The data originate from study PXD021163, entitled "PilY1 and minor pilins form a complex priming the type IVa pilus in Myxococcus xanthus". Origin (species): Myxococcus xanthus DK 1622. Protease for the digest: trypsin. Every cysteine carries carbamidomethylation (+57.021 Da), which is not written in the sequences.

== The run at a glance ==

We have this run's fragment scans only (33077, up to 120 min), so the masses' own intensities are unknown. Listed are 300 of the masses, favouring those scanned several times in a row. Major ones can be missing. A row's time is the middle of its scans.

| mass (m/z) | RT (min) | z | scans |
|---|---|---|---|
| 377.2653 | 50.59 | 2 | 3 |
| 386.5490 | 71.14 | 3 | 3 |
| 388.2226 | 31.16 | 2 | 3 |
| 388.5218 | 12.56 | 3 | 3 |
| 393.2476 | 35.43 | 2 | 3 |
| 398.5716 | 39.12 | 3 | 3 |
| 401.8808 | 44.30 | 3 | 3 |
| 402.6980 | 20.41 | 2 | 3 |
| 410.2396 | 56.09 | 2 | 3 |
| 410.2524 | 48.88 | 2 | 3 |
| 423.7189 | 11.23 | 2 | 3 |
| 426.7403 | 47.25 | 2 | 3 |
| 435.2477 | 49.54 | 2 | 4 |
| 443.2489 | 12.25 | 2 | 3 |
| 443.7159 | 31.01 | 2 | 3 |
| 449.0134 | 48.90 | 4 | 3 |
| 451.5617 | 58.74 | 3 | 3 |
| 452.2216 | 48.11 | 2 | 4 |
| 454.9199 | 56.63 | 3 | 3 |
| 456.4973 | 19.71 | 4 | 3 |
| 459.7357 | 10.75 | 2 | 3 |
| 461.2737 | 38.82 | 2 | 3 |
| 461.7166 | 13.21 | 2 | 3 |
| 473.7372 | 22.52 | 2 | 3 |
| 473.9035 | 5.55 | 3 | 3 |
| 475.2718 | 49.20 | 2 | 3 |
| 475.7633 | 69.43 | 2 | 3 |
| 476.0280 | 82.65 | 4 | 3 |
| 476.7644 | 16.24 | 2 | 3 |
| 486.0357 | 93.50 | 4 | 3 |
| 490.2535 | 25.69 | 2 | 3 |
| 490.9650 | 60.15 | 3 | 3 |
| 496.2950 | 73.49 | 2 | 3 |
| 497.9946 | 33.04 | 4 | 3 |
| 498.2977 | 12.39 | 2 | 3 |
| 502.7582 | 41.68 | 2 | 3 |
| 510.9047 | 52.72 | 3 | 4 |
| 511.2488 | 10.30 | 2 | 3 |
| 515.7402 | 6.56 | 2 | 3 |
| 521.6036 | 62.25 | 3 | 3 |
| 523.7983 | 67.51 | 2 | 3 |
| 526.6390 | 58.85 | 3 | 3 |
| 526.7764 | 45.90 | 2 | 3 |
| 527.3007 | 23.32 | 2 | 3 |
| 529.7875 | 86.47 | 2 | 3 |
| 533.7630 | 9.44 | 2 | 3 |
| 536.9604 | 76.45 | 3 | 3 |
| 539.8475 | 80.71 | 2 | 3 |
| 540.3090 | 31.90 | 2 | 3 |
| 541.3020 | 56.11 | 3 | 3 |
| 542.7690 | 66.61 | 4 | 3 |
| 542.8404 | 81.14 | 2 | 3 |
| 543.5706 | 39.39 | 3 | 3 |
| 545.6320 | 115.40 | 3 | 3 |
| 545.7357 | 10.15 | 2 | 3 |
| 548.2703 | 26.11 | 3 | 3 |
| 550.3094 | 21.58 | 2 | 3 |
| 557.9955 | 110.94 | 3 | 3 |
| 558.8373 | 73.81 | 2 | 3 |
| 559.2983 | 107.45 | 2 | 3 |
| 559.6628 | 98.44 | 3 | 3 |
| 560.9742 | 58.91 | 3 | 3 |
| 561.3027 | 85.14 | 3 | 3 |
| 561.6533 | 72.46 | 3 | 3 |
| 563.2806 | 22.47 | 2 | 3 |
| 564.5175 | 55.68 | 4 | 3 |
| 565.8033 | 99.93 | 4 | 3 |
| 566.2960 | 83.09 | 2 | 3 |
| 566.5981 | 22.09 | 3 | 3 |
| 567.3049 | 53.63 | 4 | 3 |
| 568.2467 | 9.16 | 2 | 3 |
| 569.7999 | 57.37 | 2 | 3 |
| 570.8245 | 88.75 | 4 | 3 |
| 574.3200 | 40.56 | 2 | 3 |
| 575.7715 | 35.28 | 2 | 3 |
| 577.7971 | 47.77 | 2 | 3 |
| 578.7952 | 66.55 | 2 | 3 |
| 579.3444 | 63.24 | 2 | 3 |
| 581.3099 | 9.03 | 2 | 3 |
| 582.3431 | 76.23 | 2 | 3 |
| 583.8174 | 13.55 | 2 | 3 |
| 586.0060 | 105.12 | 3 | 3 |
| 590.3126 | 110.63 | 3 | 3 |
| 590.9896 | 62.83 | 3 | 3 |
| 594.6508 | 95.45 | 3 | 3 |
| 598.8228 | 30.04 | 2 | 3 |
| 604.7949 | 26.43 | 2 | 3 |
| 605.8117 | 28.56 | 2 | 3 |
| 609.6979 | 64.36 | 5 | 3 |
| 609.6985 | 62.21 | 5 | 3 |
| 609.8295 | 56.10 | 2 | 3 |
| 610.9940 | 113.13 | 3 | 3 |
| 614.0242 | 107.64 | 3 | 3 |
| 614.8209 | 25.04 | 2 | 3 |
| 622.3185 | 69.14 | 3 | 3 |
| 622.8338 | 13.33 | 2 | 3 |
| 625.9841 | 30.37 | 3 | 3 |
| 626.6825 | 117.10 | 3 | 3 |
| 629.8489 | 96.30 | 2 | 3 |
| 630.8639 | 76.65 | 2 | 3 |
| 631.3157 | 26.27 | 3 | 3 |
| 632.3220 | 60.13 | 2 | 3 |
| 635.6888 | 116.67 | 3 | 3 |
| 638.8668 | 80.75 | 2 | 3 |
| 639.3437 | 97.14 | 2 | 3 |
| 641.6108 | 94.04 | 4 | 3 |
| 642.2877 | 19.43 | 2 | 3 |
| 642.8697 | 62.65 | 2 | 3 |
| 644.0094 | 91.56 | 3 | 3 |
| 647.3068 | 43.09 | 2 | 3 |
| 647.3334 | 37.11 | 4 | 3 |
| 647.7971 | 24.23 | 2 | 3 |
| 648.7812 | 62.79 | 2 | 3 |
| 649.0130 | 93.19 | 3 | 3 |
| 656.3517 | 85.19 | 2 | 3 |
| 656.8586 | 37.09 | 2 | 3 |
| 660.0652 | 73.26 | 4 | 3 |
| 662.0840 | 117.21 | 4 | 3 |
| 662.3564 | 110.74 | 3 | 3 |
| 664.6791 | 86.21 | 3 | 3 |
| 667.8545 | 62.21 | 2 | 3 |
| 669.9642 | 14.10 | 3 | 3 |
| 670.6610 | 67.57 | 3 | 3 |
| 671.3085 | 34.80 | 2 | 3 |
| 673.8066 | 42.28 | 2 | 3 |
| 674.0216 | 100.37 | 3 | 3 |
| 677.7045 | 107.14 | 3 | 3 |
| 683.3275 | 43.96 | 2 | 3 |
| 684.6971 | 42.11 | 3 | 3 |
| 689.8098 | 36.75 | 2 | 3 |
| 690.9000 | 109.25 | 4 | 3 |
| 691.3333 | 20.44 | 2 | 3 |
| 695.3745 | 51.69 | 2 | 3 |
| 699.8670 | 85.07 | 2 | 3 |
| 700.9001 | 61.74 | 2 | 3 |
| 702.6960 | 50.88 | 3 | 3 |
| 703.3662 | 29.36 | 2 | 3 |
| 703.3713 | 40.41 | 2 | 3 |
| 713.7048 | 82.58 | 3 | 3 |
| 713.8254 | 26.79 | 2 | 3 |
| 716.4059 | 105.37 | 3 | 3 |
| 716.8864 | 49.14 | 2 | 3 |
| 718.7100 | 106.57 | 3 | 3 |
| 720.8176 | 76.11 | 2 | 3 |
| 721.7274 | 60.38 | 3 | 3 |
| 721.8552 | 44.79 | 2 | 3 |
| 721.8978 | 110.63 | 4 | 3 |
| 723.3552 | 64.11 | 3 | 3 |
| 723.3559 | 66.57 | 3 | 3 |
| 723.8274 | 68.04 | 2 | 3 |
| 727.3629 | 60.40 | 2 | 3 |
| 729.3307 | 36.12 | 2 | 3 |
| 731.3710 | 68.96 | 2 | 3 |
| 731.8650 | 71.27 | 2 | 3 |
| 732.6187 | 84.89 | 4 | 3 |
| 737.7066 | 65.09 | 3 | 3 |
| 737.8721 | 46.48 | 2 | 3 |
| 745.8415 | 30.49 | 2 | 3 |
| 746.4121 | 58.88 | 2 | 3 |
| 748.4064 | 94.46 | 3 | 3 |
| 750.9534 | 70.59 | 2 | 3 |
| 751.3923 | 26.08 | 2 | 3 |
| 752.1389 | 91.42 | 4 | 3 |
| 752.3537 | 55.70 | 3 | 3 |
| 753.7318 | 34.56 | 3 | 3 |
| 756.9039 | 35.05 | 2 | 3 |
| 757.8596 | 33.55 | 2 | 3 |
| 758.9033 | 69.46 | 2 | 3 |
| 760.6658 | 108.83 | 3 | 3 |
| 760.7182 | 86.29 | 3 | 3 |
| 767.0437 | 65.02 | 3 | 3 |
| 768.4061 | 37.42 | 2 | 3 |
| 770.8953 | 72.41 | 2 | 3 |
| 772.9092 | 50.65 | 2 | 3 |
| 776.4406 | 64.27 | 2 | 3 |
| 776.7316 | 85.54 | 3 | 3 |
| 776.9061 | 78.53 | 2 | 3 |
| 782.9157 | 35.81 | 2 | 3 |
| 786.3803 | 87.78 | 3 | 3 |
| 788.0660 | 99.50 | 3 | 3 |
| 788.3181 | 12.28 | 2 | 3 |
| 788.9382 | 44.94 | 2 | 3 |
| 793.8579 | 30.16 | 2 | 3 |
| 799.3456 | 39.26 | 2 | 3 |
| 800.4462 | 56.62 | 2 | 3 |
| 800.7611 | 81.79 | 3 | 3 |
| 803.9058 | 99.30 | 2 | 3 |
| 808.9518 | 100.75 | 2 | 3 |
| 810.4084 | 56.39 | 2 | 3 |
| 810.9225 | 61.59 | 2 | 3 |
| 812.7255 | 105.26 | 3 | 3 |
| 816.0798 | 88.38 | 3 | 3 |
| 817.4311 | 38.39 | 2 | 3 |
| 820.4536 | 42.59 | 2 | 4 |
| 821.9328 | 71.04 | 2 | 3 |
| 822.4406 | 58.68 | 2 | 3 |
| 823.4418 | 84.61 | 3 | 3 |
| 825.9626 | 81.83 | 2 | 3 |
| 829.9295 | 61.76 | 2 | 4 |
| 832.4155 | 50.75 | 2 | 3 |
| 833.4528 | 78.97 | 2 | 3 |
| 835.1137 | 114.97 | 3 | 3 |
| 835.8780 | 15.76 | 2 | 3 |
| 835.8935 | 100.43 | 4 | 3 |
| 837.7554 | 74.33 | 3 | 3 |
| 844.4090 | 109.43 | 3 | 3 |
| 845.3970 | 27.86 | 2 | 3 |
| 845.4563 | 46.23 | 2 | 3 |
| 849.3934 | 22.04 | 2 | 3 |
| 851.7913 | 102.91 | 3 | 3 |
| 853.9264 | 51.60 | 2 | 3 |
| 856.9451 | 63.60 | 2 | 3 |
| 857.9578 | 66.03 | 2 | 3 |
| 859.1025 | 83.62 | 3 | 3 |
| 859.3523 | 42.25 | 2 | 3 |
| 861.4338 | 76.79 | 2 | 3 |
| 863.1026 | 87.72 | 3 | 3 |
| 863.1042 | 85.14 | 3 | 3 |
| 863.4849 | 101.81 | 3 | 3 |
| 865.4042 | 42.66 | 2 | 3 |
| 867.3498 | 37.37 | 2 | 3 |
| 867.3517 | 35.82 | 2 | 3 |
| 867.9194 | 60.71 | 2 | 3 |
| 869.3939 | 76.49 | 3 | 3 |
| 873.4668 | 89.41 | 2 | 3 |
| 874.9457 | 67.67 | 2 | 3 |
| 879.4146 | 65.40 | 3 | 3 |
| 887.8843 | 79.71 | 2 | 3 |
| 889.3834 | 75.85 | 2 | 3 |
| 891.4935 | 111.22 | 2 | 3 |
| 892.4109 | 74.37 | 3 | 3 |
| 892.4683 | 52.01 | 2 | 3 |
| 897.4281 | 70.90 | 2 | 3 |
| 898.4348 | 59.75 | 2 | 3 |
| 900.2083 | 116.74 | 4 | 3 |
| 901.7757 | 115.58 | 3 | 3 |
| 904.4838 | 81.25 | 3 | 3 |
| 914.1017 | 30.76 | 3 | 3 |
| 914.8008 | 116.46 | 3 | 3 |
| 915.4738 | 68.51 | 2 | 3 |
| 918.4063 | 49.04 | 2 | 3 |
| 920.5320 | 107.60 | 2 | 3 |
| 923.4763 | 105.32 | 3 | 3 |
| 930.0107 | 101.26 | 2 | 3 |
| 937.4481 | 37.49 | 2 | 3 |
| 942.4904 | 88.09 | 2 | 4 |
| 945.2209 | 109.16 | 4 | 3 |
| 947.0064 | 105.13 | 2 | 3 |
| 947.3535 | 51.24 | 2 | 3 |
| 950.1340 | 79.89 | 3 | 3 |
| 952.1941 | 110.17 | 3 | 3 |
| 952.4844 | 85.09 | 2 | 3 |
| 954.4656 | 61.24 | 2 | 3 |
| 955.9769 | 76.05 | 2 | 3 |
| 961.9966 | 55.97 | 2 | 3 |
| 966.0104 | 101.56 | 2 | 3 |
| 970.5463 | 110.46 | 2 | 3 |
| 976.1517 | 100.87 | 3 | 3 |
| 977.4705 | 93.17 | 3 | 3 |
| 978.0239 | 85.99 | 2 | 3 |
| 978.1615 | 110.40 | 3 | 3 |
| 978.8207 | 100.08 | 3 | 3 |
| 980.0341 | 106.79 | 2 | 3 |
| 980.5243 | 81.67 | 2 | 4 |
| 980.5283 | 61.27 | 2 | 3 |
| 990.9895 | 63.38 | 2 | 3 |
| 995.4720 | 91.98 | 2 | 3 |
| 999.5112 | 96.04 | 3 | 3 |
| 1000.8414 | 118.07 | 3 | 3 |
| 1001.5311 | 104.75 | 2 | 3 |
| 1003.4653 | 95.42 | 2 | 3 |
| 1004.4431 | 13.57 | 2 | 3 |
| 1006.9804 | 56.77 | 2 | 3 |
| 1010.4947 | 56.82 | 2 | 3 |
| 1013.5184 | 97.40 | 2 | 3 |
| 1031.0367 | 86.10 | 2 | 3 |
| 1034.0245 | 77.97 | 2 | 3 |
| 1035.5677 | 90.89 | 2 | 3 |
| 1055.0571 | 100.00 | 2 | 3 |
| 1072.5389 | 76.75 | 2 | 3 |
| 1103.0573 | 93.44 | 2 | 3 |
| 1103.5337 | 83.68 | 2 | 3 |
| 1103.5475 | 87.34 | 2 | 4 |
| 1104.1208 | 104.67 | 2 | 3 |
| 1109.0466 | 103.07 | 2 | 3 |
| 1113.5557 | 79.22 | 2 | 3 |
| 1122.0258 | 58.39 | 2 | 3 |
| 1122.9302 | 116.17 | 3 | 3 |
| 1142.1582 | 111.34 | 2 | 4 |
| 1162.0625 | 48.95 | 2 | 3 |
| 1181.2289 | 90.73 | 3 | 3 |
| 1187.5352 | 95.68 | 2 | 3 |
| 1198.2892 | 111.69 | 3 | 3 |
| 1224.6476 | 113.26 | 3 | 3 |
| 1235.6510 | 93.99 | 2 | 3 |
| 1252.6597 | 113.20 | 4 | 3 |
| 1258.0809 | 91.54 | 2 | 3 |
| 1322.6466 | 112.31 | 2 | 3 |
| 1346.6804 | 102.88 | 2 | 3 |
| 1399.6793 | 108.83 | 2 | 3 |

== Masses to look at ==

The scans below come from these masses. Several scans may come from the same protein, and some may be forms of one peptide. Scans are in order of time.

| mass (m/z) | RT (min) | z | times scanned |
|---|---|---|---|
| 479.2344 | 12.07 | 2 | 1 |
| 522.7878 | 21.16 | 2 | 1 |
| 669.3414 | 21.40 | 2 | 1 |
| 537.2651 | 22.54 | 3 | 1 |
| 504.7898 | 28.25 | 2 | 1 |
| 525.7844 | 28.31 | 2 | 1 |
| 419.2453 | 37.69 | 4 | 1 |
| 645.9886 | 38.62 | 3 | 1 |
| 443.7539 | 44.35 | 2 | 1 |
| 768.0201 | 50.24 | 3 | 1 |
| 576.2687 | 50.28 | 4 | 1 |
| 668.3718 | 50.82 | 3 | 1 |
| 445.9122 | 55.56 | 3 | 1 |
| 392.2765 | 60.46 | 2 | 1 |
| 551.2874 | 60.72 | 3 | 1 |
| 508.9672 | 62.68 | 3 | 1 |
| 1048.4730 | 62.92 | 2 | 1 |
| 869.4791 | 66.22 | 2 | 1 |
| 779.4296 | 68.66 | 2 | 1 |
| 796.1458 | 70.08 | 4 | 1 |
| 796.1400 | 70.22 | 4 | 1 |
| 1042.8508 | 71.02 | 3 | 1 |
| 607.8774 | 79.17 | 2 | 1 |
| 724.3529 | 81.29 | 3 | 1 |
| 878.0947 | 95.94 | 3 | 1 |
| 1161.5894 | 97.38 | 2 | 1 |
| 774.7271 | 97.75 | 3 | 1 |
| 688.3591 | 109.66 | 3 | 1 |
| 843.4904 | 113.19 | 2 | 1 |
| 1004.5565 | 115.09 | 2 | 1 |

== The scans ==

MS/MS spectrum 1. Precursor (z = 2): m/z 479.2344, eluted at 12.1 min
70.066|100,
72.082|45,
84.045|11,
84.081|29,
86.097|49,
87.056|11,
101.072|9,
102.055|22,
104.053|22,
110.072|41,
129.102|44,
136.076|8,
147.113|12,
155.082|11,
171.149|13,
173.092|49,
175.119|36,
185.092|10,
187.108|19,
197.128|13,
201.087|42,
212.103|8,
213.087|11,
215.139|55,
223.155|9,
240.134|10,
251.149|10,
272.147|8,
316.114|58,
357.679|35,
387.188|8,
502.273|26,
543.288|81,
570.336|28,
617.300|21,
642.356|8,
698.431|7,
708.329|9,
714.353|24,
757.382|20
Interpretation: AEDVPAAER - 99%
Identified fragments:
* 70.066 = Imm-P
* 72.082 = Imm-V
* 84.045 = Imm-E-H2O
* 102.055 = Imm-E
* 173.092 = a2
* 175.119 = y1
* 197.128 = int VP
* 201.087 = b2
* 240.134 = int PAA
* 272.147 = y5 2+
* 316.114 = b3
* 543.288 = y5
* 642.356 = y6
* 757.382 = y7

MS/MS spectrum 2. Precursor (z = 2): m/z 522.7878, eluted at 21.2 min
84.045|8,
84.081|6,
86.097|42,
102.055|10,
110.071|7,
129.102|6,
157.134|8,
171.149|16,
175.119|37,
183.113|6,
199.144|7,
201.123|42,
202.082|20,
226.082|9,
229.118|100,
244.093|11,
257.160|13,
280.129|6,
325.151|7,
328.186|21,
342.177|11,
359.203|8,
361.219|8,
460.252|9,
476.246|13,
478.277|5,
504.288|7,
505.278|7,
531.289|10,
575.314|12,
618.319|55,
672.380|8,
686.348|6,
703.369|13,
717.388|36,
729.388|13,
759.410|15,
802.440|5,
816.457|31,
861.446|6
Interpretation: VEVVSATPSR - 99%
Identified fragments:
* 84.045 = Imm-E-H2O
* 102.055 = Imm-E
* 171.149 = int VV-CO
* 175.119 = y1
* 199.144 = int VV
* 201.123 = a2
* 229.118 = b2
* 328.186 = b3
* 342.177 = y3-NH3
* 359.203 = y3
* 460.252 = y4
* 531.289 = y5
* 618.319 = y6
* 717.388 = y7
* 816.457 = y8
Another precursor seems to contribute: ENVQVDVSR, 2+, precursor 523.27. Ions: b2 244.093, y3 361.219, y4 476.246, y5 575.314, y6 703.369, y7 802.440

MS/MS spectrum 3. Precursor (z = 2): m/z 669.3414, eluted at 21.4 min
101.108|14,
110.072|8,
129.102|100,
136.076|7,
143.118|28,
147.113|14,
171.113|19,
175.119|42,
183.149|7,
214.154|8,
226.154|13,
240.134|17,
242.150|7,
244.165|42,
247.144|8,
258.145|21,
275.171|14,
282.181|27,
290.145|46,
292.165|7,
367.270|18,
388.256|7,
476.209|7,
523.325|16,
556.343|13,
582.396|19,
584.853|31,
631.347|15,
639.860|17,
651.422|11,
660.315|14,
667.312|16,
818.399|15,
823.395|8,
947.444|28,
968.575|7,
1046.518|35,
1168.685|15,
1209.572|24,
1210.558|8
Interpretation: KYVETQLADDR - 99%
Identified fragments:
* 101.108 = a1
* 136.076 = Imm-Y
* 175.119 = y1
* 290.145 = y2
* 292.165 = b2
* 476.209 = y4
* 818.399 = y7
* 947.444 = y8
* 1046.518 = y9
* 1209.572 = y10

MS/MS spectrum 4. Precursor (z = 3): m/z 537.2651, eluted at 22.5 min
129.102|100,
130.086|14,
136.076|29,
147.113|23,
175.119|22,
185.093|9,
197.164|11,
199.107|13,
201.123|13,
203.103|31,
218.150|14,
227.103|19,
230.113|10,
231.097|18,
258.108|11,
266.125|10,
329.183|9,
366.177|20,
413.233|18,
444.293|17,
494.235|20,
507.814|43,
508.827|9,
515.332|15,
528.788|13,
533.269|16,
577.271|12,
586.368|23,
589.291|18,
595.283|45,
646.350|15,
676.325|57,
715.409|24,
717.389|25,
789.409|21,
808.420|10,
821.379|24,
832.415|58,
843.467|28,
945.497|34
Interpretation: DLHQTPELSNQEAK - 99%
Identified fragments:
* 129.102 = y1-H2O
* 130.086 = y1-NH3
* 147.113 = y1
* 201.123 = a2
* 218.150 = y2
* 329.183 = y3-H2O
* 366.177 = b3
* 494.235 = b4
* 577.271 = b5-H2O
* 589.291 = y5
* 595.283 = b5
* 676.325 = y6
* 789.409 = y7
* 821.379 = b7

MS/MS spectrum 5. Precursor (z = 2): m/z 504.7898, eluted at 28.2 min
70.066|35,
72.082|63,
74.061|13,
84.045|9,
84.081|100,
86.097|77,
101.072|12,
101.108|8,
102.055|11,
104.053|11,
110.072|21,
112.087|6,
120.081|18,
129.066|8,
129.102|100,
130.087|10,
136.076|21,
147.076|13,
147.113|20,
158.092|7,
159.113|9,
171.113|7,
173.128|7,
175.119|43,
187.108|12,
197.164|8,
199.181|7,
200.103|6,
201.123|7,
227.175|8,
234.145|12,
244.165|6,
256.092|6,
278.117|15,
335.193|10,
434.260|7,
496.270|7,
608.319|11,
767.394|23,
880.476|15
Interpretation: KLGFEVTSK - 99%
Identified fragments:
* 72.082 = Imm-V
* 74.061 = Imm-T
* 84.045 = Imm-E-H2O
* 84.081 = Imm-K-NH3
* 86.097 = Imm-L/I
* 101.108 = a1
* 102.055 = Imm-E
* 120.081 = Imm-F
* 129.102 = y1-H2O
* 130.087 = y1-NH3
* 147.113 = y1
* 234.145 = y2
* 335.193 = y3
* 434.260 = y4
* 767.394 = y7
* 880.476 = y8

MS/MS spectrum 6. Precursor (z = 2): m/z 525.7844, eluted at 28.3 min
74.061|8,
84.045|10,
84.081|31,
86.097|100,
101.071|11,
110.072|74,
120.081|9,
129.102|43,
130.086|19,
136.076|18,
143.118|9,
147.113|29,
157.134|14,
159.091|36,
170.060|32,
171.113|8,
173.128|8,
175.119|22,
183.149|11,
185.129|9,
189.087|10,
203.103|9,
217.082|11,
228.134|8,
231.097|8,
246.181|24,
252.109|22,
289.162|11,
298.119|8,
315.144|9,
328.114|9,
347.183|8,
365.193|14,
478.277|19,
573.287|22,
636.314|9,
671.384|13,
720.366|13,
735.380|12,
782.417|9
Interpretation: HNIIPDDVK - 99%
Identified fragments:
* 84.081 = Imm-K-NH3
* 86.097 = Imm-L/I
* 110.072 = Imm-H
* 129.102 = y1-H2O
* 130.086 = y1-NH3
* 147.113 = y1
* 228.134 = int NI
* 246.181 = y2
* 252.109 = b2
* 328.114 = int PDD
* 347.183 = b3-H2O
* 365.193 = b3
* 478.277 = b4
* 573.287 = y5

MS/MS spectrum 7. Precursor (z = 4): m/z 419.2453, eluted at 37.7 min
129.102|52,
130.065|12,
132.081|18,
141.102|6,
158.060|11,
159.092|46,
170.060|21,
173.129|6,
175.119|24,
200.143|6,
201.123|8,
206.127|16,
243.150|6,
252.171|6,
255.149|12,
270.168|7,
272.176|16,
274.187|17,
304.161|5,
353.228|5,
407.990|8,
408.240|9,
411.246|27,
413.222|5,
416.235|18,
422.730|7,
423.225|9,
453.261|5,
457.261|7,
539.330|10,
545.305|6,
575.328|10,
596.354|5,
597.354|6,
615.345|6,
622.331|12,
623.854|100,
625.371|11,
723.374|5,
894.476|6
Interpretation: WLKPVRPGDTLHVR - 99%
Identified fragments:
* 159.092 = Imm-W
* 175.119 = y1
* 206.127 = y3 2+
* 272.176 = a2
* 274.187 = y2
* 353.228 = int PVR
* 411.246 = y3
* 416.235 = y11 3+
* 575.328 = y10 2+
* 615.345 = y11-NH3 2+
* 622.331 = int PVRPGD
* 623.854 = y11 2+
* 723.374 = y6-NH3
* 894.476 = y8

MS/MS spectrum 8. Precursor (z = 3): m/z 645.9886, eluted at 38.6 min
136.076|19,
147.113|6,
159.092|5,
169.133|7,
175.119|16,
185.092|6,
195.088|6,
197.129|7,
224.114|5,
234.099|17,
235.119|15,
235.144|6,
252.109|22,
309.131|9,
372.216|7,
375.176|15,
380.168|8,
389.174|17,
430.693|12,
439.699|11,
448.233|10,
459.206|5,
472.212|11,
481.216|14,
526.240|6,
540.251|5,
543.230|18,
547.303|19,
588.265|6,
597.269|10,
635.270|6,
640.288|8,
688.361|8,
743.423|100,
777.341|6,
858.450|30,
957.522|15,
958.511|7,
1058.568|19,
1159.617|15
Interpretation: GGHGAYPHTTVDPVVMAAR - 99%
Identified fragments:
* 136.076 = Imm-Y
* 169.133 = int PV-CO
* 175.119 = y1
* 195.088 = int GH
* 197.129 = int PV
* 224.114 = a3
* 234.099 = b3-H2O
* 235.119 = int PH
* 252.109 = b3
* 309.131 = b4
* 372.216 = y7 2+
* 380.168 = b5
* 389.174 = b8 2+
* 430.693 = b9-H2O 2+
* 439.699 = b9 2+
* 448.233 = y4
* 481.216 = b10-H2O 2+
* 543.230 = b6
* 547.303 = y5
* 588.265 = b12-H2O 2+
* 597.269 = b12 2+
* 640.288 = b7
* 688.361 = y13-H2O 2+
* 743.423 = y7
* 777.341 = b8
* 858.450 = y8
* 957.522 = y9
* 1058.568 = y10
* 1159.617 = y11

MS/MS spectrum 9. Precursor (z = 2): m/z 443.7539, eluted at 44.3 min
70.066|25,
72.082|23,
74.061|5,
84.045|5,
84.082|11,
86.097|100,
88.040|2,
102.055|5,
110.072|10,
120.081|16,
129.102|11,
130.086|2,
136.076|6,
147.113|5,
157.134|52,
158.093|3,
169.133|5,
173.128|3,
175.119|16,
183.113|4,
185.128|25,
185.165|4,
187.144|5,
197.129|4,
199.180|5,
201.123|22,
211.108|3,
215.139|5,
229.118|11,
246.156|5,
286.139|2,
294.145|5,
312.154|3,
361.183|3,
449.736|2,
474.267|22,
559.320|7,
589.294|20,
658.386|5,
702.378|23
Interpretation: ALLDGIER - 90%
Identified fragments:
* 84.045 = Imm-E-H2O
* 86.097 = Imm-L/I
* 88.040 = Imm-D
* 102.055 = Imm-E
* 157.134 = a2
* 158.093 = y1-NH3
* 175.119 = y1
* 185.128 = b2
* 201.123 = int LD-CO
* 229.118 = int LD
* 286.139 = int LDG
* 474.267 = y4
* 589.294 = y5
* 702.378 = y6

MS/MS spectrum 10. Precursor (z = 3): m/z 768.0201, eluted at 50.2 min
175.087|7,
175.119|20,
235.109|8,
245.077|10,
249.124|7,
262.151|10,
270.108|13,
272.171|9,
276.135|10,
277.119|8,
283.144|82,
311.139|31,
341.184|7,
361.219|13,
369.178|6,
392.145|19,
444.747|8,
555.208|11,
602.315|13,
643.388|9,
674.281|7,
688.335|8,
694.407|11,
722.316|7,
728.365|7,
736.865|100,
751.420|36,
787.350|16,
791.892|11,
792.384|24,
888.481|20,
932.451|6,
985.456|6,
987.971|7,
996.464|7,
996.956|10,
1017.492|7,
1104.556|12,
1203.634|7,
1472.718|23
Interpretation: YFEDFQPGDVSEHGPHVVSR - 99%
Identified fragments:
* 175.119 = y1
* 245.077 = int ED
* 249.124 = int FE-CO
* 262.151 = y2
* 270.108 = int PGD
* 276.135 = int FQ
* 277.119 = int FE
* 283.144 = a2
* 311.139 = b2
* 361.219 = y3
* 369.178 = int PGDV
* 392.145 = int FED
* 444.747 = y8 2+
* 555.208 = b4
* 602.315 = y11 2+
* 688.335 = y13 2+
* 736.865 = y14 2+
* 751.420 = y7
* 791.892 = y15-H2O 2+
* 792.384 = y15-NH3 2+
* 888.481 = y8
* 996.464 = y18 2+
* 1104.556 = y10
* 1203.634 = y11
* 1472.718 = y14

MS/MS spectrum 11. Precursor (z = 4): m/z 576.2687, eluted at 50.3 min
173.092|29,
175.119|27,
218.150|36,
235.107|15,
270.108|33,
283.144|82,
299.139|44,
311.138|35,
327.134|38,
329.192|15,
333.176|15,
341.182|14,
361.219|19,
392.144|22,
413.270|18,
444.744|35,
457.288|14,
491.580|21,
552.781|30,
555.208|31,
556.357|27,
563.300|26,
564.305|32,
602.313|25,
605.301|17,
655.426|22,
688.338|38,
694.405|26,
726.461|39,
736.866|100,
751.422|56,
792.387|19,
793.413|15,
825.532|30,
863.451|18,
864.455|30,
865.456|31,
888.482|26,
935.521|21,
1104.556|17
The same neutral mass as scan 10, at another charge and at about the same time. Shared peaks include that scan's y3, y7, y8, y8 2+, y10, y11 2+, y13 2+ and y14 2+.
Interpretation: YFEDFQPGDVSEHGPHVVSR - 99%
Identified fragments:
* 175.119 = y1
* 270.108 = int PGD
* 283.144 = a2
* 311.138 = b2
* 361.219 = y3
* 392.144 = int FED
* 444.744 = y8 2+
* 491.580 = y14 3+
* 552.781 = y10 2+
* 555.208 = b4
* 602.313 = y11 2+
* 688.338 = y13 2+
* 694.405 = y6
* 736.866 = y14 2+
* 751.422 = y7
* 792.387 = y15-NH3 2+
* 888.482 = y8
* 1104.556 = y10

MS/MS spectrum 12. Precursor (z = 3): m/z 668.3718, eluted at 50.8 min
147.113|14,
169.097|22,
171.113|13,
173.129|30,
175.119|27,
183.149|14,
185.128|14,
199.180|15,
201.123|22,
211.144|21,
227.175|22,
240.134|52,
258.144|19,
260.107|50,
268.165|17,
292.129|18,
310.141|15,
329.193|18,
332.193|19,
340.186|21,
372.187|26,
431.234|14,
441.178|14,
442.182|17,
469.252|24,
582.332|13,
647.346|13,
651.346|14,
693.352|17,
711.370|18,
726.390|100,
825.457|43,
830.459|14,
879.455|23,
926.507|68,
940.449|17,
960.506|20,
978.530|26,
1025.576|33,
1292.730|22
Interpretation: EKNPLEPAVVTVGSIHGGAK - 99%
Identified fragments:
* 147.113 = y1
* 169.097 = int PA
* 171.113 = int AV
* 183.149 = int PL-CO
* 201.123 = y2-NH3
* 211.144 = int PL
* 240.134 = b2-H2O
* 258.144 = b2
* 268.165 = int PAV
* 332.193 = y4
* 340.186 = int PLE
* 372.187 = b3
* 431.234 = b8-H2O 2+
* 469.252 = y5
* 582.332 = b5
* 693.352 = b6-H2O
* 711.370 = b6
* 726.390 = y8
* 825.457 = y9
* 879.455 = b8
* 926.507 = y10
* 960.506 = b9-H2O
* 978.530 = b9
* 1025.576 = y11
* 1292.730 = y14

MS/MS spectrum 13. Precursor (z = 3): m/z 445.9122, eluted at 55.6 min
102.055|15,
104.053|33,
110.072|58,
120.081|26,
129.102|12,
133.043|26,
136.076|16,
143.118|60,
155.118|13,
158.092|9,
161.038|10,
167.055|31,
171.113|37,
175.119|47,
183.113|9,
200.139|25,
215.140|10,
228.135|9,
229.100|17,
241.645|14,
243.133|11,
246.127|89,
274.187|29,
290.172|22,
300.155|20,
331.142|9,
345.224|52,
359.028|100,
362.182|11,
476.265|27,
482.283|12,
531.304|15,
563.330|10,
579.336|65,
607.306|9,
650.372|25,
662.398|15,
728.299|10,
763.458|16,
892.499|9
Interpretation: CLGLELAPHGIR - 99%
Identified fragments:
* 102.055 = Imm-E
* 110.072 = Imm-H
* 133.043 = a1
* 143.118 = int LG-CO
* 158.092 = y1-NH3
* 171.113 = int LG
* 175.119 = y1
* 215.140 = int LE-CO
* 241.645 = y4 2+
* 243.133 = int LE
* 246.127 = a2
* 290.172 = y5 2+
* 300.155 = int GLE
* 331.142 = b3
* 345.224 = y3
* 482.283 = y4
* 579.336 = y5
* 650.372 = y6
* 763.458 = y7
* 892.499 = y8

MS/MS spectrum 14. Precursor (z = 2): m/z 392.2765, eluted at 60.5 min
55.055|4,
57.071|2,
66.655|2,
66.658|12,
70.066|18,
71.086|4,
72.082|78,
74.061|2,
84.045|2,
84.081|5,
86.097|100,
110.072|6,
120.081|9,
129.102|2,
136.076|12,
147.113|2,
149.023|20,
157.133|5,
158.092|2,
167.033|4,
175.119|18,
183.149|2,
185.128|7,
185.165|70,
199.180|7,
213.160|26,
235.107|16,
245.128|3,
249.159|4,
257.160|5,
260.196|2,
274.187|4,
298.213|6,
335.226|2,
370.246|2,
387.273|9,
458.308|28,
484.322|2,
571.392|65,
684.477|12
Interpretation: VLLALVR - 99%
Identified fragments:
* 72.082 = Imm-V
* 86.097 = Imm-L/I
* 157.133 = int LA-CO
* 158.092 = y1-NH3
* 175.119 = y1
* 185.128 = int LA
* 185.165 = a2
* 213.160 = b2
* 257.160 = y2-NH3
* 274.187 = y2
* 298.213 = int LLA
* 370.246 = y3-NH3
* 387.273 = y3
* 458.308 = y4
* 571.392 = y5
* 684.477 = y6

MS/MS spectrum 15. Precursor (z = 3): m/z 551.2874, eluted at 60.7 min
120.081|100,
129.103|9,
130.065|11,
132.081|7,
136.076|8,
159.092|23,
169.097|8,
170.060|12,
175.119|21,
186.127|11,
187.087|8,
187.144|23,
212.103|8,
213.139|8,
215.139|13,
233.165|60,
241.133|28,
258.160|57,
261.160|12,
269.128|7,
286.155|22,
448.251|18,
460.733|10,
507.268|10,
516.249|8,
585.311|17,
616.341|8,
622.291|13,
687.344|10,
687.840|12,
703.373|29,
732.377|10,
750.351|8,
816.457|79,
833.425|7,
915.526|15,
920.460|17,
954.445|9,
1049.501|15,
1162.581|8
Interpretation: FIQTLESTFHSVSR - 99%
Identified fragments:
* 120.081 = Imm-F
* 175.119 = y1
* 187.144 = int TL-CO
* 215.139 = int TL
* 233.165 = a2
* 261.160 = b2
* 448.251 = y4
* 460.733 = y8 2+
* 516.249 = y9-H2O 2+
* 585.311 = y5
* 687.344 = b12-NH3 2+
* 687.840 = y12-NH3 2+
* 732.377 = y6
* 833.425 = y7
* 1049.501 = y9
* 1162.581 = y10
Another precursor seems to contribute: WVLSNVVER, 2+, precursor 551.31. Ions: b2 286.155, y5 616.341, y6 703.373, y7 816.457, y8 915.526

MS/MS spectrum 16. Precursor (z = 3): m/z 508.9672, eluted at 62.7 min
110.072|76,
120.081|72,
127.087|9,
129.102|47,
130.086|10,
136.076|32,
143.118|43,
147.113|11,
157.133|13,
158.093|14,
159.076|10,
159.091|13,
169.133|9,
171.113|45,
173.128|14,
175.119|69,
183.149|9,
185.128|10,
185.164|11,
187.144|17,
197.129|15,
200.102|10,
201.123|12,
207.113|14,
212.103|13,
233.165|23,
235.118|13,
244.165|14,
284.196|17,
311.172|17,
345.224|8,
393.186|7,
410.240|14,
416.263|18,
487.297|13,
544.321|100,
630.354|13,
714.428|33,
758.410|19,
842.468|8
Interpretation: VALVTGAAQGIGAAVAR - 99%
Identified fragments:
* 143.118 = a2
* 157.133 = int AL-CO
* 158.093 = y1-NH3
* 159.076 = int TG
* 171.113 = b2
* 173.128 = int VT-CO
* 175.119 = y1
* 185.128 = int AL
* 200.102 = int AQ
* 201.123 = int VT
* 284.196 = b3
* 345.224 = y3
* 416.263 = y4
* 487.297 = y5
* 544.321 = y6
* 714.428 = y8
* 842.468 = y9

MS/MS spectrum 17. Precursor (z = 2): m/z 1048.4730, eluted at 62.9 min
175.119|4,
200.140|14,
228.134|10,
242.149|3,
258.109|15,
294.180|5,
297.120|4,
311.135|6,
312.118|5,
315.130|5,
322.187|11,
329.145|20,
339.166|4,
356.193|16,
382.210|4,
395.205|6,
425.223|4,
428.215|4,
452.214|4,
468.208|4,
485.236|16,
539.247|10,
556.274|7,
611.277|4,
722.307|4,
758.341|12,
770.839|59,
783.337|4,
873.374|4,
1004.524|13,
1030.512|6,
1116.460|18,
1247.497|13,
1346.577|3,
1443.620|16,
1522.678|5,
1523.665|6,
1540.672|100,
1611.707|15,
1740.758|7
Interpretation: NLQEAPPVMGGEDFSEYGR - 99%
Identified fragments:
* 175.119 = y1
* 200.140 = a2
* 228.134 = b2
* 242.149 = int LQ
* 258.109 = int QE
* 294.180 = int PPV
* 311.135 = int QEA-H2O
* 329.145 = int QEA
* 339.166 = b3-NH3
* 356.193 = b3
* 395.205 = y3
* 425.223 = int PPVM
* 468.208 = b4-NH3
* 485.236 = b4
* 539.247 = b5-NH3
* 556.274 = b5
* 611.277 = y5
* 722.307 = y13 2+
* 758.341 = y6
* 770.839 = y14 2+
* 873.374 = y7
* 1116.460 = y10
* 1247.497 = y11
* 1346.577 = y12
* 1443.620 = y13
* 1522.678 = y14-H2O
* 1540.672 = y14
* 1611.707 = y15
* 1740.758 = y16

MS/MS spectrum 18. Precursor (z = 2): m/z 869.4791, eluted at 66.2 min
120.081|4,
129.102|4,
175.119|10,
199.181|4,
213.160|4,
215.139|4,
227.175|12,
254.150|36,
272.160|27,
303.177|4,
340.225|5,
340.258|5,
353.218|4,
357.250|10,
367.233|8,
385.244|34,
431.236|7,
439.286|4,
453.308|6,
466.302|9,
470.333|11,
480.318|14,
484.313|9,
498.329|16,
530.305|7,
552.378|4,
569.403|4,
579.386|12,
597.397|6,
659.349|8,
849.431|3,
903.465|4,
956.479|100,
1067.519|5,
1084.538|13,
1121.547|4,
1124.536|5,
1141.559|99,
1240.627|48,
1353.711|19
Interpretation: GTLLLVGQPAEEVGAGAR - 99%
Identified fragments:
* 175.119 = y1
* 199.181 = int LL-CO
* 213.160 = int LV
* 215.139 = int TL
* 227.175 = int LL
* 254.150 = b3-H2O
* 272.160 = b3
* 303.177 = y3
* 340.258 = int LLL
* 357.250 = a4
* 367.233 = b4-H2O
* 385.244 = b4
* 431.236 = y5
* 470.333 = a5
* 480.318 = b5-H2O
* 498.329 = b5
* 530.305 = y6
* 569.403 = a6
* 579.386 = b6-H2O
* 597.397 = b6
* 659.349 = y7
* 956.479 = y10
* 1067.519 = y11-NH3
* 1084.538 = y11
* 1124.536 = y12-NH3
* 1141.559 = y12
* 1240.627 = y13
* 1353.711 = y14

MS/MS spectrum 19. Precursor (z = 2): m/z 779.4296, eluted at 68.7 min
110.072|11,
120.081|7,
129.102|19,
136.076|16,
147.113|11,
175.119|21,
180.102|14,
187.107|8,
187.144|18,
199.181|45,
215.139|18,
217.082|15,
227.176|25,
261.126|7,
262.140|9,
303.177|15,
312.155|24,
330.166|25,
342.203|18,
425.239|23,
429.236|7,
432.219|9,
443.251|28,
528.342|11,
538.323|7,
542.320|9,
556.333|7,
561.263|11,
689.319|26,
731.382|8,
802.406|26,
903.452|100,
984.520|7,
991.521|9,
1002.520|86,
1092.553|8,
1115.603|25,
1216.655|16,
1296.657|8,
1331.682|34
Interpretation: LLDTLVTLQEEQR - 99%
Identified fragments:
* 175.119 = y1
* 187.144 = int TL-CO
* 199.181 = a2
* 215.139 = int TL
* 217.082 = int DT
* 227.176 = b2
* 303.177 = y2
* 312.155 = int LDT-H2O
* 330.166 = int LDT
* 342.203 = b3
* 425.239 = b4-H2O
* 429.236 = int DTLV
* 432.219 = y3
* 443.251 = b4
* 528.342 = a5
* 538.323 = b5-H2O
* 556.333 = b5
* 561.263 = y4
* 689.319 = y5
* 802.406 = y6
* 903.452 = y7
* 1002.520 = y8
* 1115.603 = y9
* 1216.655 = y10
* 1331.682 = y11

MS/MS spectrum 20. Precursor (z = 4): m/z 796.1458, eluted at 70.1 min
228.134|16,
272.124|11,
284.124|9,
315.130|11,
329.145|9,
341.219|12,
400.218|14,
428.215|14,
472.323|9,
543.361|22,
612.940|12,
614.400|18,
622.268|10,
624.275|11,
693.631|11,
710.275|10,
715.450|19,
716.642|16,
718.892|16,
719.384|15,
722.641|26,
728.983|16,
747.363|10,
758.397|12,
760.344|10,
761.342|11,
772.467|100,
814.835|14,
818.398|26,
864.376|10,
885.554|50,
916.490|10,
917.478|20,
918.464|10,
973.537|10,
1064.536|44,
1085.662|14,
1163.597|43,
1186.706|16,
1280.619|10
Interpretation: DAAGATHPVMHACGHDVHMTSLLGTAALLAR - 90%
Identified fragments:
* 315.130 = b4
* 472.323 = y4
* 543.361 = y5
* 614.400 = y6
* 622.268 = b18 3+
* 624.275 = b7
* 715.450 = y7
* 718.892 = y14-H2O 2+
* 719.384 = y14-NH3 2+
* 772.467 = y8
* 814.835 = b16 2+
* 864.376 = b17 2+
* 885.554 = y9
* 1085.662 = y11
* 1186.706 = y12

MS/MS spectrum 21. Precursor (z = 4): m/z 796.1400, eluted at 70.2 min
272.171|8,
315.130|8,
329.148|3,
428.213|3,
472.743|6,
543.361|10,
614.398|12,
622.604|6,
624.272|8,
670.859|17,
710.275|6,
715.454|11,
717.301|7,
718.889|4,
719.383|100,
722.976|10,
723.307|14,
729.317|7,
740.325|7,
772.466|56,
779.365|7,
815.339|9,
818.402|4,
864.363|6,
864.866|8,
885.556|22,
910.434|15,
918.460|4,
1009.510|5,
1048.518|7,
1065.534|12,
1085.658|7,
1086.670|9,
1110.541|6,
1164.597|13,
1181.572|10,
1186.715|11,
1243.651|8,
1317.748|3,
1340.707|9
Same precursor as scan 20 and at about the same time. The peaks in common include that scan's b17 2+, y5, y6, y7, y8, y9, y11 and y12.
Interpretation: DAAGATHPVMHACGHDVHMTSLLGTAALLAR - 90%
Identified fragments:
* 315.130 = b4
* 543.361 = y5
* 614.398 = y6
* 624.272 = b7
* 715.454 = y7
* 772.466 = y8
* 864.363 = b17 2+
* 864.866 = b17 2+ isotope
* 885.556 = y9
* 1085.658 = y11
* 1086.670 = y11 isotope
* 1181.572 = y22 2+
* 1186.715 = y12
* 1317.748 = y13

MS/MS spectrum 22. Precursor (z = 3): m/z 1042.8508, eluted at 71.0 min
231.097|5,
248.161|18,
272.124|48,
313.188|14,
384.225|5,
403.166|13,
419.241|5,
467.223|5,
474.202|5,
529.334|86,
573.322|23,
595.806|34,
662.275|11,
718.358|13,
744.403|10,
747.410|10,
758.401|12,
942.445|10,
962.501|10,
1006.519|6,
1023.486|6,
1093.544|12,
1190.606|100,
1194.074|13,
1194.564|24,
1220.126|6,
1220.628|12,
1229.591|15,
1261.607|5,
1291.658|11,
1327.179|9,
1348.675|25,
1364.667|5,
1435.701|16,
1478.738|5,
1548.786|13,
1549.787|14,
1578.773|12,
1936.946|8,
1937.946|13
Interpretation: AEAMASGAPRPPDIAITEGTPSTFNDPALTK - 99%
Identified fragments:
* 231.097 = int TE
* 248.161 = y2
* 272.124 = b3
* 403.166 = b4
* 474.202 = b5
* 529.334 = y5
* 595.806 = y11 2+
* 662.275 = int PSTFND
* 718.358 = b15 2+
* 758.401 = y7
* 942.445 = b10
* 1006.519 = y9
* 1093.544 = y10
* 1190.606 = y11
* 1291.658 = y12
* 1327.179 = y26 2+
* 1348.675 = y13
* 1364.667 = b14
* 1435.701 = b15
* 1548.786 = b16
* 1549.787 = b16 isotope
* 1578.773 = y15
* 1936.946 = b20
* 1937.946 = b20 isotope

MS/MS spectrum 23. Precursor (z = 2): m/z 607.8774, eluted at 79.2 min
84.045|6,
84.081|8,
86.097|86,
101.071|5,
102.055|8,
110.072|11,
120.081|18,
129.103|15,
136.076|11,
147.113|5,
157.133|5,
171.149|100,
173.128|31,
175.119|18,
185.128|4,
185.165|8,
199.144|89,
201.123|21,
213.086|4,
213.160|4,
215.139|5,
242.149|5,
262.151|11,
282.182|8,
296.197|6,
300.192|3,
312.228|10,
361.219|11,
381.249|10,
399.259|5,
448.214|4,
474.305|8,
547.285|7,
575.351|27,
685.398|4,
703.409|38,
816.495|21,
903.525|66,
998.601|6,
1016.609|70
Interpretation: VVLSLQTLVSR - 99%
Identified fragments:
* 84.045 = Imm-Q-NH3
* 86.097 = Imm-L/I
* 101.071 = Imm-Q
* 171.149 = a2
* 173.128 = int LS-CO
* 175.119 = y1
* 185.165 = int VL-CO
* 199.144 = b2
* 201.123 = int LS
* 213.160 = int VL
* 215.139 = int TL
* 242.149 = int LQ
* 262.151 = y2
* 282.182 = int VLS-H2O
* 300.192 = int VLS
* 312.228 = b3
* 361.219 = y3
* 381.249 = b4-H2O
* 399.259 = b4
* 474.305 = y4
* 575.351 = y5
* 685.398 = y6-H2O
* 703.409 = y6
* 816.495 = y7
* 903.525 = y8
* 998.601 = y9-H2O
* 1016.609 = y9

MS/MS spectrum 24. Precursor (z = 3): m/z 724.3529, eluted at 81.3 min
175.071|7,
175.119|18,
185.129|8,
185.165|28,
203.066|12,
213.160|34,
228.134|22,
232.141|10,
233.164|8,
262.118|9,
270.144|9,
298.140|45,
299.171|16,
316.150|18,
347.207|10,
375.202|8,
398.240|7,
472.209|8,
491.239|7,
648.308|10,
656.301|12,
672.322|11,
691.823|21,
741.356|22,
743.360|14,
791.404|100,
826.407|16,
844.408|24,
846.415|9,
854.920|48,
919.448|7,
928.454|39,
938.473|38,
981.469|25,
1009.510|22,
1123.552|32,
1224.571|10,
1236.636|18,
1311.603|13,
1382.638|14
Interpretation: DSIFGGLVASGWHTASLCHR - 99%
Identified fragments:
* 175.071 = a2
* 175.119 = y1
* 185.165 = int LV-CO
* 203.066 = b2
* 213.160 = int LV
* 228.134 = int GGL
* 262.118 = int FGG
* 298.140 = b3-H2O
* 316.150 = b3
* 375.202 = int IFGG
* 472.209 = y3
* 491.239 = y8 2+
* 656.301 = y11 2+
* 672.322 = y5
* 691.823 = y12 2+
* 741.356 = y13 2+
* 743.360 = y6
* 826.407 = y15 2+
* 844.408 = y7
* 846.415 = y16-NH3 2+
* 854.920 = y16 2+
* 919.448 = y17-H2O 2+
* 928.454 = y17 2+
* 981.469 = y8
* 1224.571 = y10
* 1311.603 = y11
* 1382.638 = y12

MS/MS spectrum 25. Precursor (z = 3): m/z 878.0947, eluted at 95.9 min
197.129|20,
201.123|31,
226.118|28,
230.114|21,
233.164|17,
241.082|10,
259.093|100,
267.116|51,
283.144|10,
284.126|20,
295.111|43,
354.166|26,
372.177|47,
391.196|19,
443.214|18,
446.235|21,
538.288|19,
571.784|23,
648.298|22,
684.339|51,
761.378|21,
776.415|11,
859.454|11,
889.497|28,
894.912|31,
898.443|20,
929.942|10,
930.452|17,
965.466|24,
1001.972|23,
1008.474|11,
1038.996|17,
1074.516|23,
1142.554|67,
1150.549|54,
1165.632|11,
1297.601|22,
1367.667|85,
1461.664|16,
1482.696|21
Interpretation: EEIIAFATQFDPQPFHLSDEAAR - 99%
Identified fragments:
* 201.123 = int LS
* 226.118 = int PQ
* 230.114 = int TQ
* 241.082 = b2-H2O
* 259.093 = b2
* 354.166 = b3-H2O
* 372.177 = b3
* 391.196 = int AFAT
* 446.235 = y4
* 538.288 = b5-H2O
* 571.784 = y10 2+
* 648.298 = y6
* 684.339 = y12 2+
* 761.378 = y7
* 898.443 = y8
* 929.942 = y16 2+
* 965.466 = y17 2+
* 1038.996 = y18 2+
* 1074.516 = y19 2+
* 1142.554 = y10
* 1367.667 = y12
* 1482.696 = y13

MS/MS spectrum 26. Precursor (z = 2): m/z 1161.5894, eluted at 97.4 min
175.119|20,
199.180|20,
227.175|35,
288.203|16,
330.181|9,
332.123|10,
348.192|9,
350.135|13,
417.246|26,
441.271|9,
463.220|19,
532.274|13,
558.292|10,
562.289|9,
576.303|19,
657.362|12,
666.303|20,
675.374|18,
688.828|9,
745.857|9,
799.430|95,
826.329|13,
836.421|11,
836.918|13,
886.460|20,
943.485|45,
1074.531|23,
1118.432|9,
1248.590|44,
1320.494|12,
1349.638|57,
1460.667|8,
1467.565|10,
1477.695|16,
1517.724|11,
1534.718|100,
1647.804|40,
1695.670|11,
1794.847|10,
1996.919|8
Interpretation: LLVDSFLGQTSSMGSPGLDELR - 99%
Identified fragments:
* 175.119 = y1
* 199.180 = a2
* 227.175 = b2
* 288.203 = y2
* 330.181 = int SFL-H2O
* 332.123 = int DSF-H2O
* 348.192 = int SFL
* 350.135 = int DSF
* 417.246 = y3
* 441.271 = b4
* 463.220 = int DSFL
* 532.274 = y4
* 657.362 = b6-H2O
* 675.374 = b6
* 799.430 = y7
* 886.460 = y8
* 943.485 = y9
* 1074.531 = y10
* 1248.590 = y12
* 1349.638 = y13
* 1460.667 = y14-NH3
* 1477.695 = y14
* 1534.718 = y15
* 1647.804 = y16
* 1996.919 = y19

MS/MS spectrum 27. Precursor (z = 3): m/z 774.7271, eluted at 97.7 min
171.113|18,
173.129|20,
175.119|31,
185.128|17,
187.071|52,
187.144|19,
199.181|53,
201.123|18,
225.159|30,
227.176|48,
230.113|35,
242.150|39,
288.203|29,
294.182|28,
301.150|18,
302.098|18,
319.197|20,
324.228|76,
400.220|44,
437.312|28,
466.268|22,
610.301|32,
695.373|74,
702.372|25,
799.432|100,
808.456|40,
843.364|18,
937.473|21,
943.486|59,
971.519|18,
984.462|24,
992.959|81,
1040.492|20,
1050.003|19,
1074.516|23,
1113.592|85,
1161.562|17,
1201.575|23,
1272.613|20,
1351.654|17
Same neutral mass as scan 26, at another charge and at about the same time. Shared peaks include that scan's b2, y1, y2, y7 and y9.
Interpretation: LLVDSFLGQTSSMGSPGLDELR - 90%
Identified fragments:
* 175.119 = y1
* 199.181 = a2
* 227.176 = b2
* 288.203 = y2
* 400.220 = y7 2+
* 702.372 = y6
* 799.432 = y7
* 943.486 = y9
* 1161.562 = y11

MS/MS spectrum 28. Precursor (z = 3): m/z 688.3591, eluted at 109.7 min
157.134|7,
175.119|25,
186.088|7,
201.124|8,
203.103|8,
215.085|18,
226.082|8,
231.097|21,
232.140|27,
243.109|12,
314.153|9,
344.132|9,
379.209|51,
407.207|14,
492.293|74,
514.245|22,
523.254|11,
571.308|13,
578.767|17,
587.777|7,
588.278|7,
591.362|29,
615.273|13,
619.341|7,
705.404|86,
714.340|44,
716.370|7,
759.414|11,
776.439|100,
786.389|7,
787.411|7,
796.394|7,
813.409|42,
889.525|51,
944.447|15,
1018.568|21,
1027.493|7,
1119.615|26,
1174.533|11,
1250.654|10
Interpretation: NQKDEVVMTELANVLFGR - 99%
Identified fragments:
* 175.119 = y1
* 186.088 = int AN
* 203.103 = int TE-CO
* 226.082 = b2-NH3
* 231.097 = int TE
* 232.140 = y2
* 243.109 = b2
* 379.209 = y3
* 407.207 = b7 2+
* 492.293 = y4
* 514.245 = b9-H2O 2+
* 523.254 = b9 2+
* 578.767 = b10-H2O 2+
* 587.777 = b10 2+
* 588.278 = b10 2+ isotope
* 591.362 = y5
* 615.273 = b5
* 705.404 = y6
* 714.340 = b6
* 759.414 = y7-NH3
* 776.439 = y7
* 786.389 = b14 2+
* 813.409 = b7
* 889.525 = y8
* 944.447 = b8
* 1018.568 = y9
* 1027.493 = b9-H2O
* 1119.615 = y10
* 1174.533 = b10
* 1250.654 = y11

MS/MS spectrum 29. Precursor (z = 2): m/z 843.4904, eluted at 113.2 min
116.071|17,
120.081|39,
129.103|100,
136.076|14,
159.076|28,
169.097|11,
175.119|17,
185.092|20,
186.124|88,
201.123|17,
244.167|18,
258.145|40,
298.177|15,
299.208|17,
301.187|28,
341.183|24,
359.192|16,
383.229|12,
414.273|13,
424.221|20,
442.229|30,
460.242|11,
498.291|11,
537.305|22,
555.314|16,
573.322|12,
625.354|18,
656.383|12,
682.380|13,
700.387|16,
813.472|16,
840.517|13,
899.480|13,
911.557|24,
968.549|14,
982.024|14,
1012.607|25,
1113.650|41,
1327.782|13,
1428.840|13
Interpretation: TGVTTLTTAALELLGKP - 99%
Identified fragments:
* 116.071 = y1
* 159.076 = b2
* 186.124 = int GK
* 201.123 = int VT
* 244.167 = y2
* 258.145 = b3
* 299.208 = int LGK
* 301.187 = y3
* 341.183 = b4-H2O
* 359.192 = b4
* 414.273 = y4
* 442.229 = b5-H2O
* 460.242 = b5
* 498.291 = y10-NH3 2+
* 555.314 = b6-H2O
* 573.322 = b6
* 840.517 = y8
* 899.480 = b10-H2O
* 911.557 = y9
* 1012.607 = y10
* 1113.650 = y11
* 1327.782 = y13
* 1428.840 = y14

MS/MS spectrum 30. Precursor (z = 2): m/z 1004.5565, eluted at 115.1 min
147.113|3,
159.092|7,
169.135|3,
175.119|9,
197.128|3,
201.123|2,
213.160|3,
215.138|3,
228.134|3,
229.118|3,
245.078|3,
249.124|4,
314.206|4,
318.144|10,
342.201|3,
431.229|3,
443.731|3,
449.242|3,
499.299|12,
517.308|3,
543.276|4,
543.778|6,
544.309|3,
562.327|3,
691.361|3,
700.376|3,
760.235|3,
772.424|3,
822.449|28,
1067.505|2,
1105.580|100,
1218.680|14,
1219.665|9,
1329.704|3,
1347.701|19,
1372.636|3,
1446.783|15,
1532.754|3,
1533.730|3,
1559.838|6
Interpretation: FTSLLVELPWPPEGPGIR - 90%
Identified fragments:
* 159.092 = Imm-W
* 175.119 = y1
* 201.123 = int SL
* 213.160 = int LV
* 229.118 = int VE
* 249.124 = b2
* 314.206 = int SLL
* 318.144 = b3-H2O
* 342.201 = int LVE
* 431.229 = b4-H2O
* 449.242 = b4
* 499.299 = y5
* 544.309 = b5-H2O
* 562.327 = b5
* 772.424 = b7-H2O
* 822.449 = y8
* 1105.580 = y10
* 1218.680 = y11
* 1329.704 = y12-H2O
* 1347.701 = y12
* 1446.783 = y13
* 1559.838 = y14

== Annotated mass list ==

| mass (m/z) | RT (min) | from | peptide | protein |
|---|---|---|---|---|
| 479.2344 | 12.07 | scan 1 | AEDVPAAER | Uncharacterized protein (Q1D2J9) |
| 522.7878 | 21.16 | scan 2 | VEVVSATPSR | MaoC domain protein (Q1DAQ4) |
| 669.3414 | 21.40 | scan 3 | KYVETQLADDR | Uncharacterized protein (Q1D2J9) |
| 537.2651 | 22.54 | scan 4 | DLHQTPELSNQEAK | M20 (Carboxypeptidase Ss1) subfamily protein (Q1D272) |
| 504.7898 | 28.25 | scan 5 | KLGFEVTSK | M20 (Carboxypeptidase Ss1) subfamily protein (Q1D272) |
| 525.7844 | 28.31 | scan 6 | HNIIPDDVK | M20 (Carboxypeptidase Ss1) subfamily protein (Q1D272) |
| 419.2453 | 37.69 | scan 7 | WLKPVRPGDTLHVR | MaoC domain protein (Q1DAQ4) |
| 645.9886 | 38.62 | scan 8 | GGHGAYPHTTVDPVVMAAR | M20 (Carboxypeptidase Ss1) subfamily protein (Q1D272) |
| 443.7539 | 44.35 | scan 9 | ALLDGIER | M20 (Carboxypeptidase Ss1) subfamily protein (Q1D272) |
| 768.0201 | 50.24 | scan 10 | YFEDFQPGDVSEHGPHVVSR | MaoC domain protein (Q1DAQ4) |
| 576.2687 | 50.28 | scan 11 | YFEDFQPGDVSEHGPHVVSR | MaoC domain protein (Q1DAQ4) |
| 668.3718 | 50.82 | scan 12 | EKNPLEPAVVTVGSIHGGAK | M20 (Carboxypeptidase Ss1) subfamily protein (Q1D272) |
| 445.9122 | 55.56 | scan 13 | CLGLELAPHGIR | 2,3-dihydro-2,3-dihydroxybenzoate dehydrogenase (Q1D689) |
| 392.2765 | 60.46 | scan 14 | VLLALVR | Uncharacterized protein (Q1D2J9) |
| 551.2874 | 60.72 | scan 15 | FIQTLESTFHSVSR | Uncharacterized protein (Q1D2J9) |
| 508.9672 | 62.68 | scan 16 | VALVTGAAQGIGAAVAR | 2,3-dihydro-2,3-dihydroxybenzoate dehydrogenase (Q1D689) |
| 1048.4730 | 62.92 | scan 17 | NLQEAPPVMGGEDFSEYGR | M20 (Carboxypeptidase Ss1) subfamily protein (Q1D272) |
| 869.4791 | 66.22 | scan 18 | GTLLLVGQPAEEVGAGAR | M20 (Carboxypeptidase Ss1) subfamily protein (Q1D272) |
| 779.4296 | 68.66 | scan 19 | LLDTLVTLQEEQR | Uncharacterized protein (Q1D2J9) |
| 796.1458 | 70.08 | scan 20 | DAAGATHPVMHACGHDVHMTSLLGTAALLAR | M20 (Carboxypeptidase Ss1) subfamily protein (Q1D272) |
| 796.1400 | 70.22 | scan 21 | DAAGATHPVMHACGHDVHMTSLLGTAALLAR | M20 (Carboxypeptidase Ss1) subfamily protein (Q1D272) |
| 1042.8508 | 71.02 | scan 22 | AEAMASGAPRPPDIAITEGTPSTFNDPALTK | M20 (Carboxypeptidase Ss1) subfamily protein (Q1D272) |
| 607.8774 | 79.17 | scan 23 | VVLSLQTLVSR | M20 (Carboxypeptidase Ss1) subfamily protein (Q1D272) |
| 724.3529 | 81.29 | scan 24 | DSIFGGLVASGWHTASLCHR | MaoC domain protein (Q1DAQ4) |
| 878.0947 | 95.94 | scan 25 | EEIIAFATQFDPQPFHLSDEAAR | MaoC domain protein (Q1DAQ4) |
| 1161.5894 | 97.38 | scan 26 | LLVDSFLGQTSSMGSPGLDELR | MaoC domain protein (Q1DAQ4) |
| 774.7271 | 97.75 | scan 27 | LLVDSFLGQTSSMGSPGLDELR | MaoC domain protein (Q1DAQ4) |
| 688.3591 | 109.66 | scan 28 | NQKDEVVMTELANVLFGR | MaoC domain protein (Q1DAQ4) |
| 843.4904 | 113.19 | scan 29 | TGVTTLTTAALELLGKP | M20 (Carboxypeptidase Ss1) subfamily protein (Q1D272) |
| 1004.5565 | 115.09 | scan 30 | FTSLLVELPWPPEGPGIR | Uncharacterized protein (Q1D2J9) |

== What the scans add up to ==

- Scans 1, 3, 14, 15, 19 and 30: 6 peptides of Uncharacterized protein (MXAN_4968, Q1D2J9). These scans cover residues 117-127, 211-223, 257-263, 385-393, 424-441 and 451-464 of its 491 residues.
- Scans 2, 7, 10, 11, 24, 25, 26, 27 and 28: 7 peptides of MaoC domain protein (MXAN_2040, Q1DAQ4). These scans cover residues 3-111 and 127-144 of its 146 residues.
- Scans 4, 5, 6, 8, 9, 12, 17, 18, 20, 21, 22, 23 and 29: 12 peptides of M20 (Carboxypeptidase Ss1) subfamily protein (MXAN_5097, Q1D272). These scans cover residues 46-59, 70-78, 123-153, 160-177, 229-287, 302-309, 313-343, 357-375 and 421-437 of its 437 residues.
- Scans 13 and 16: 2 peptides of 2,3-dihydro-2,3-dihydroxybenzoate dehydrogenase (MXAN_3647, Q1D689). These scans cover residues 7-23 and 166-177 of its 257 residues.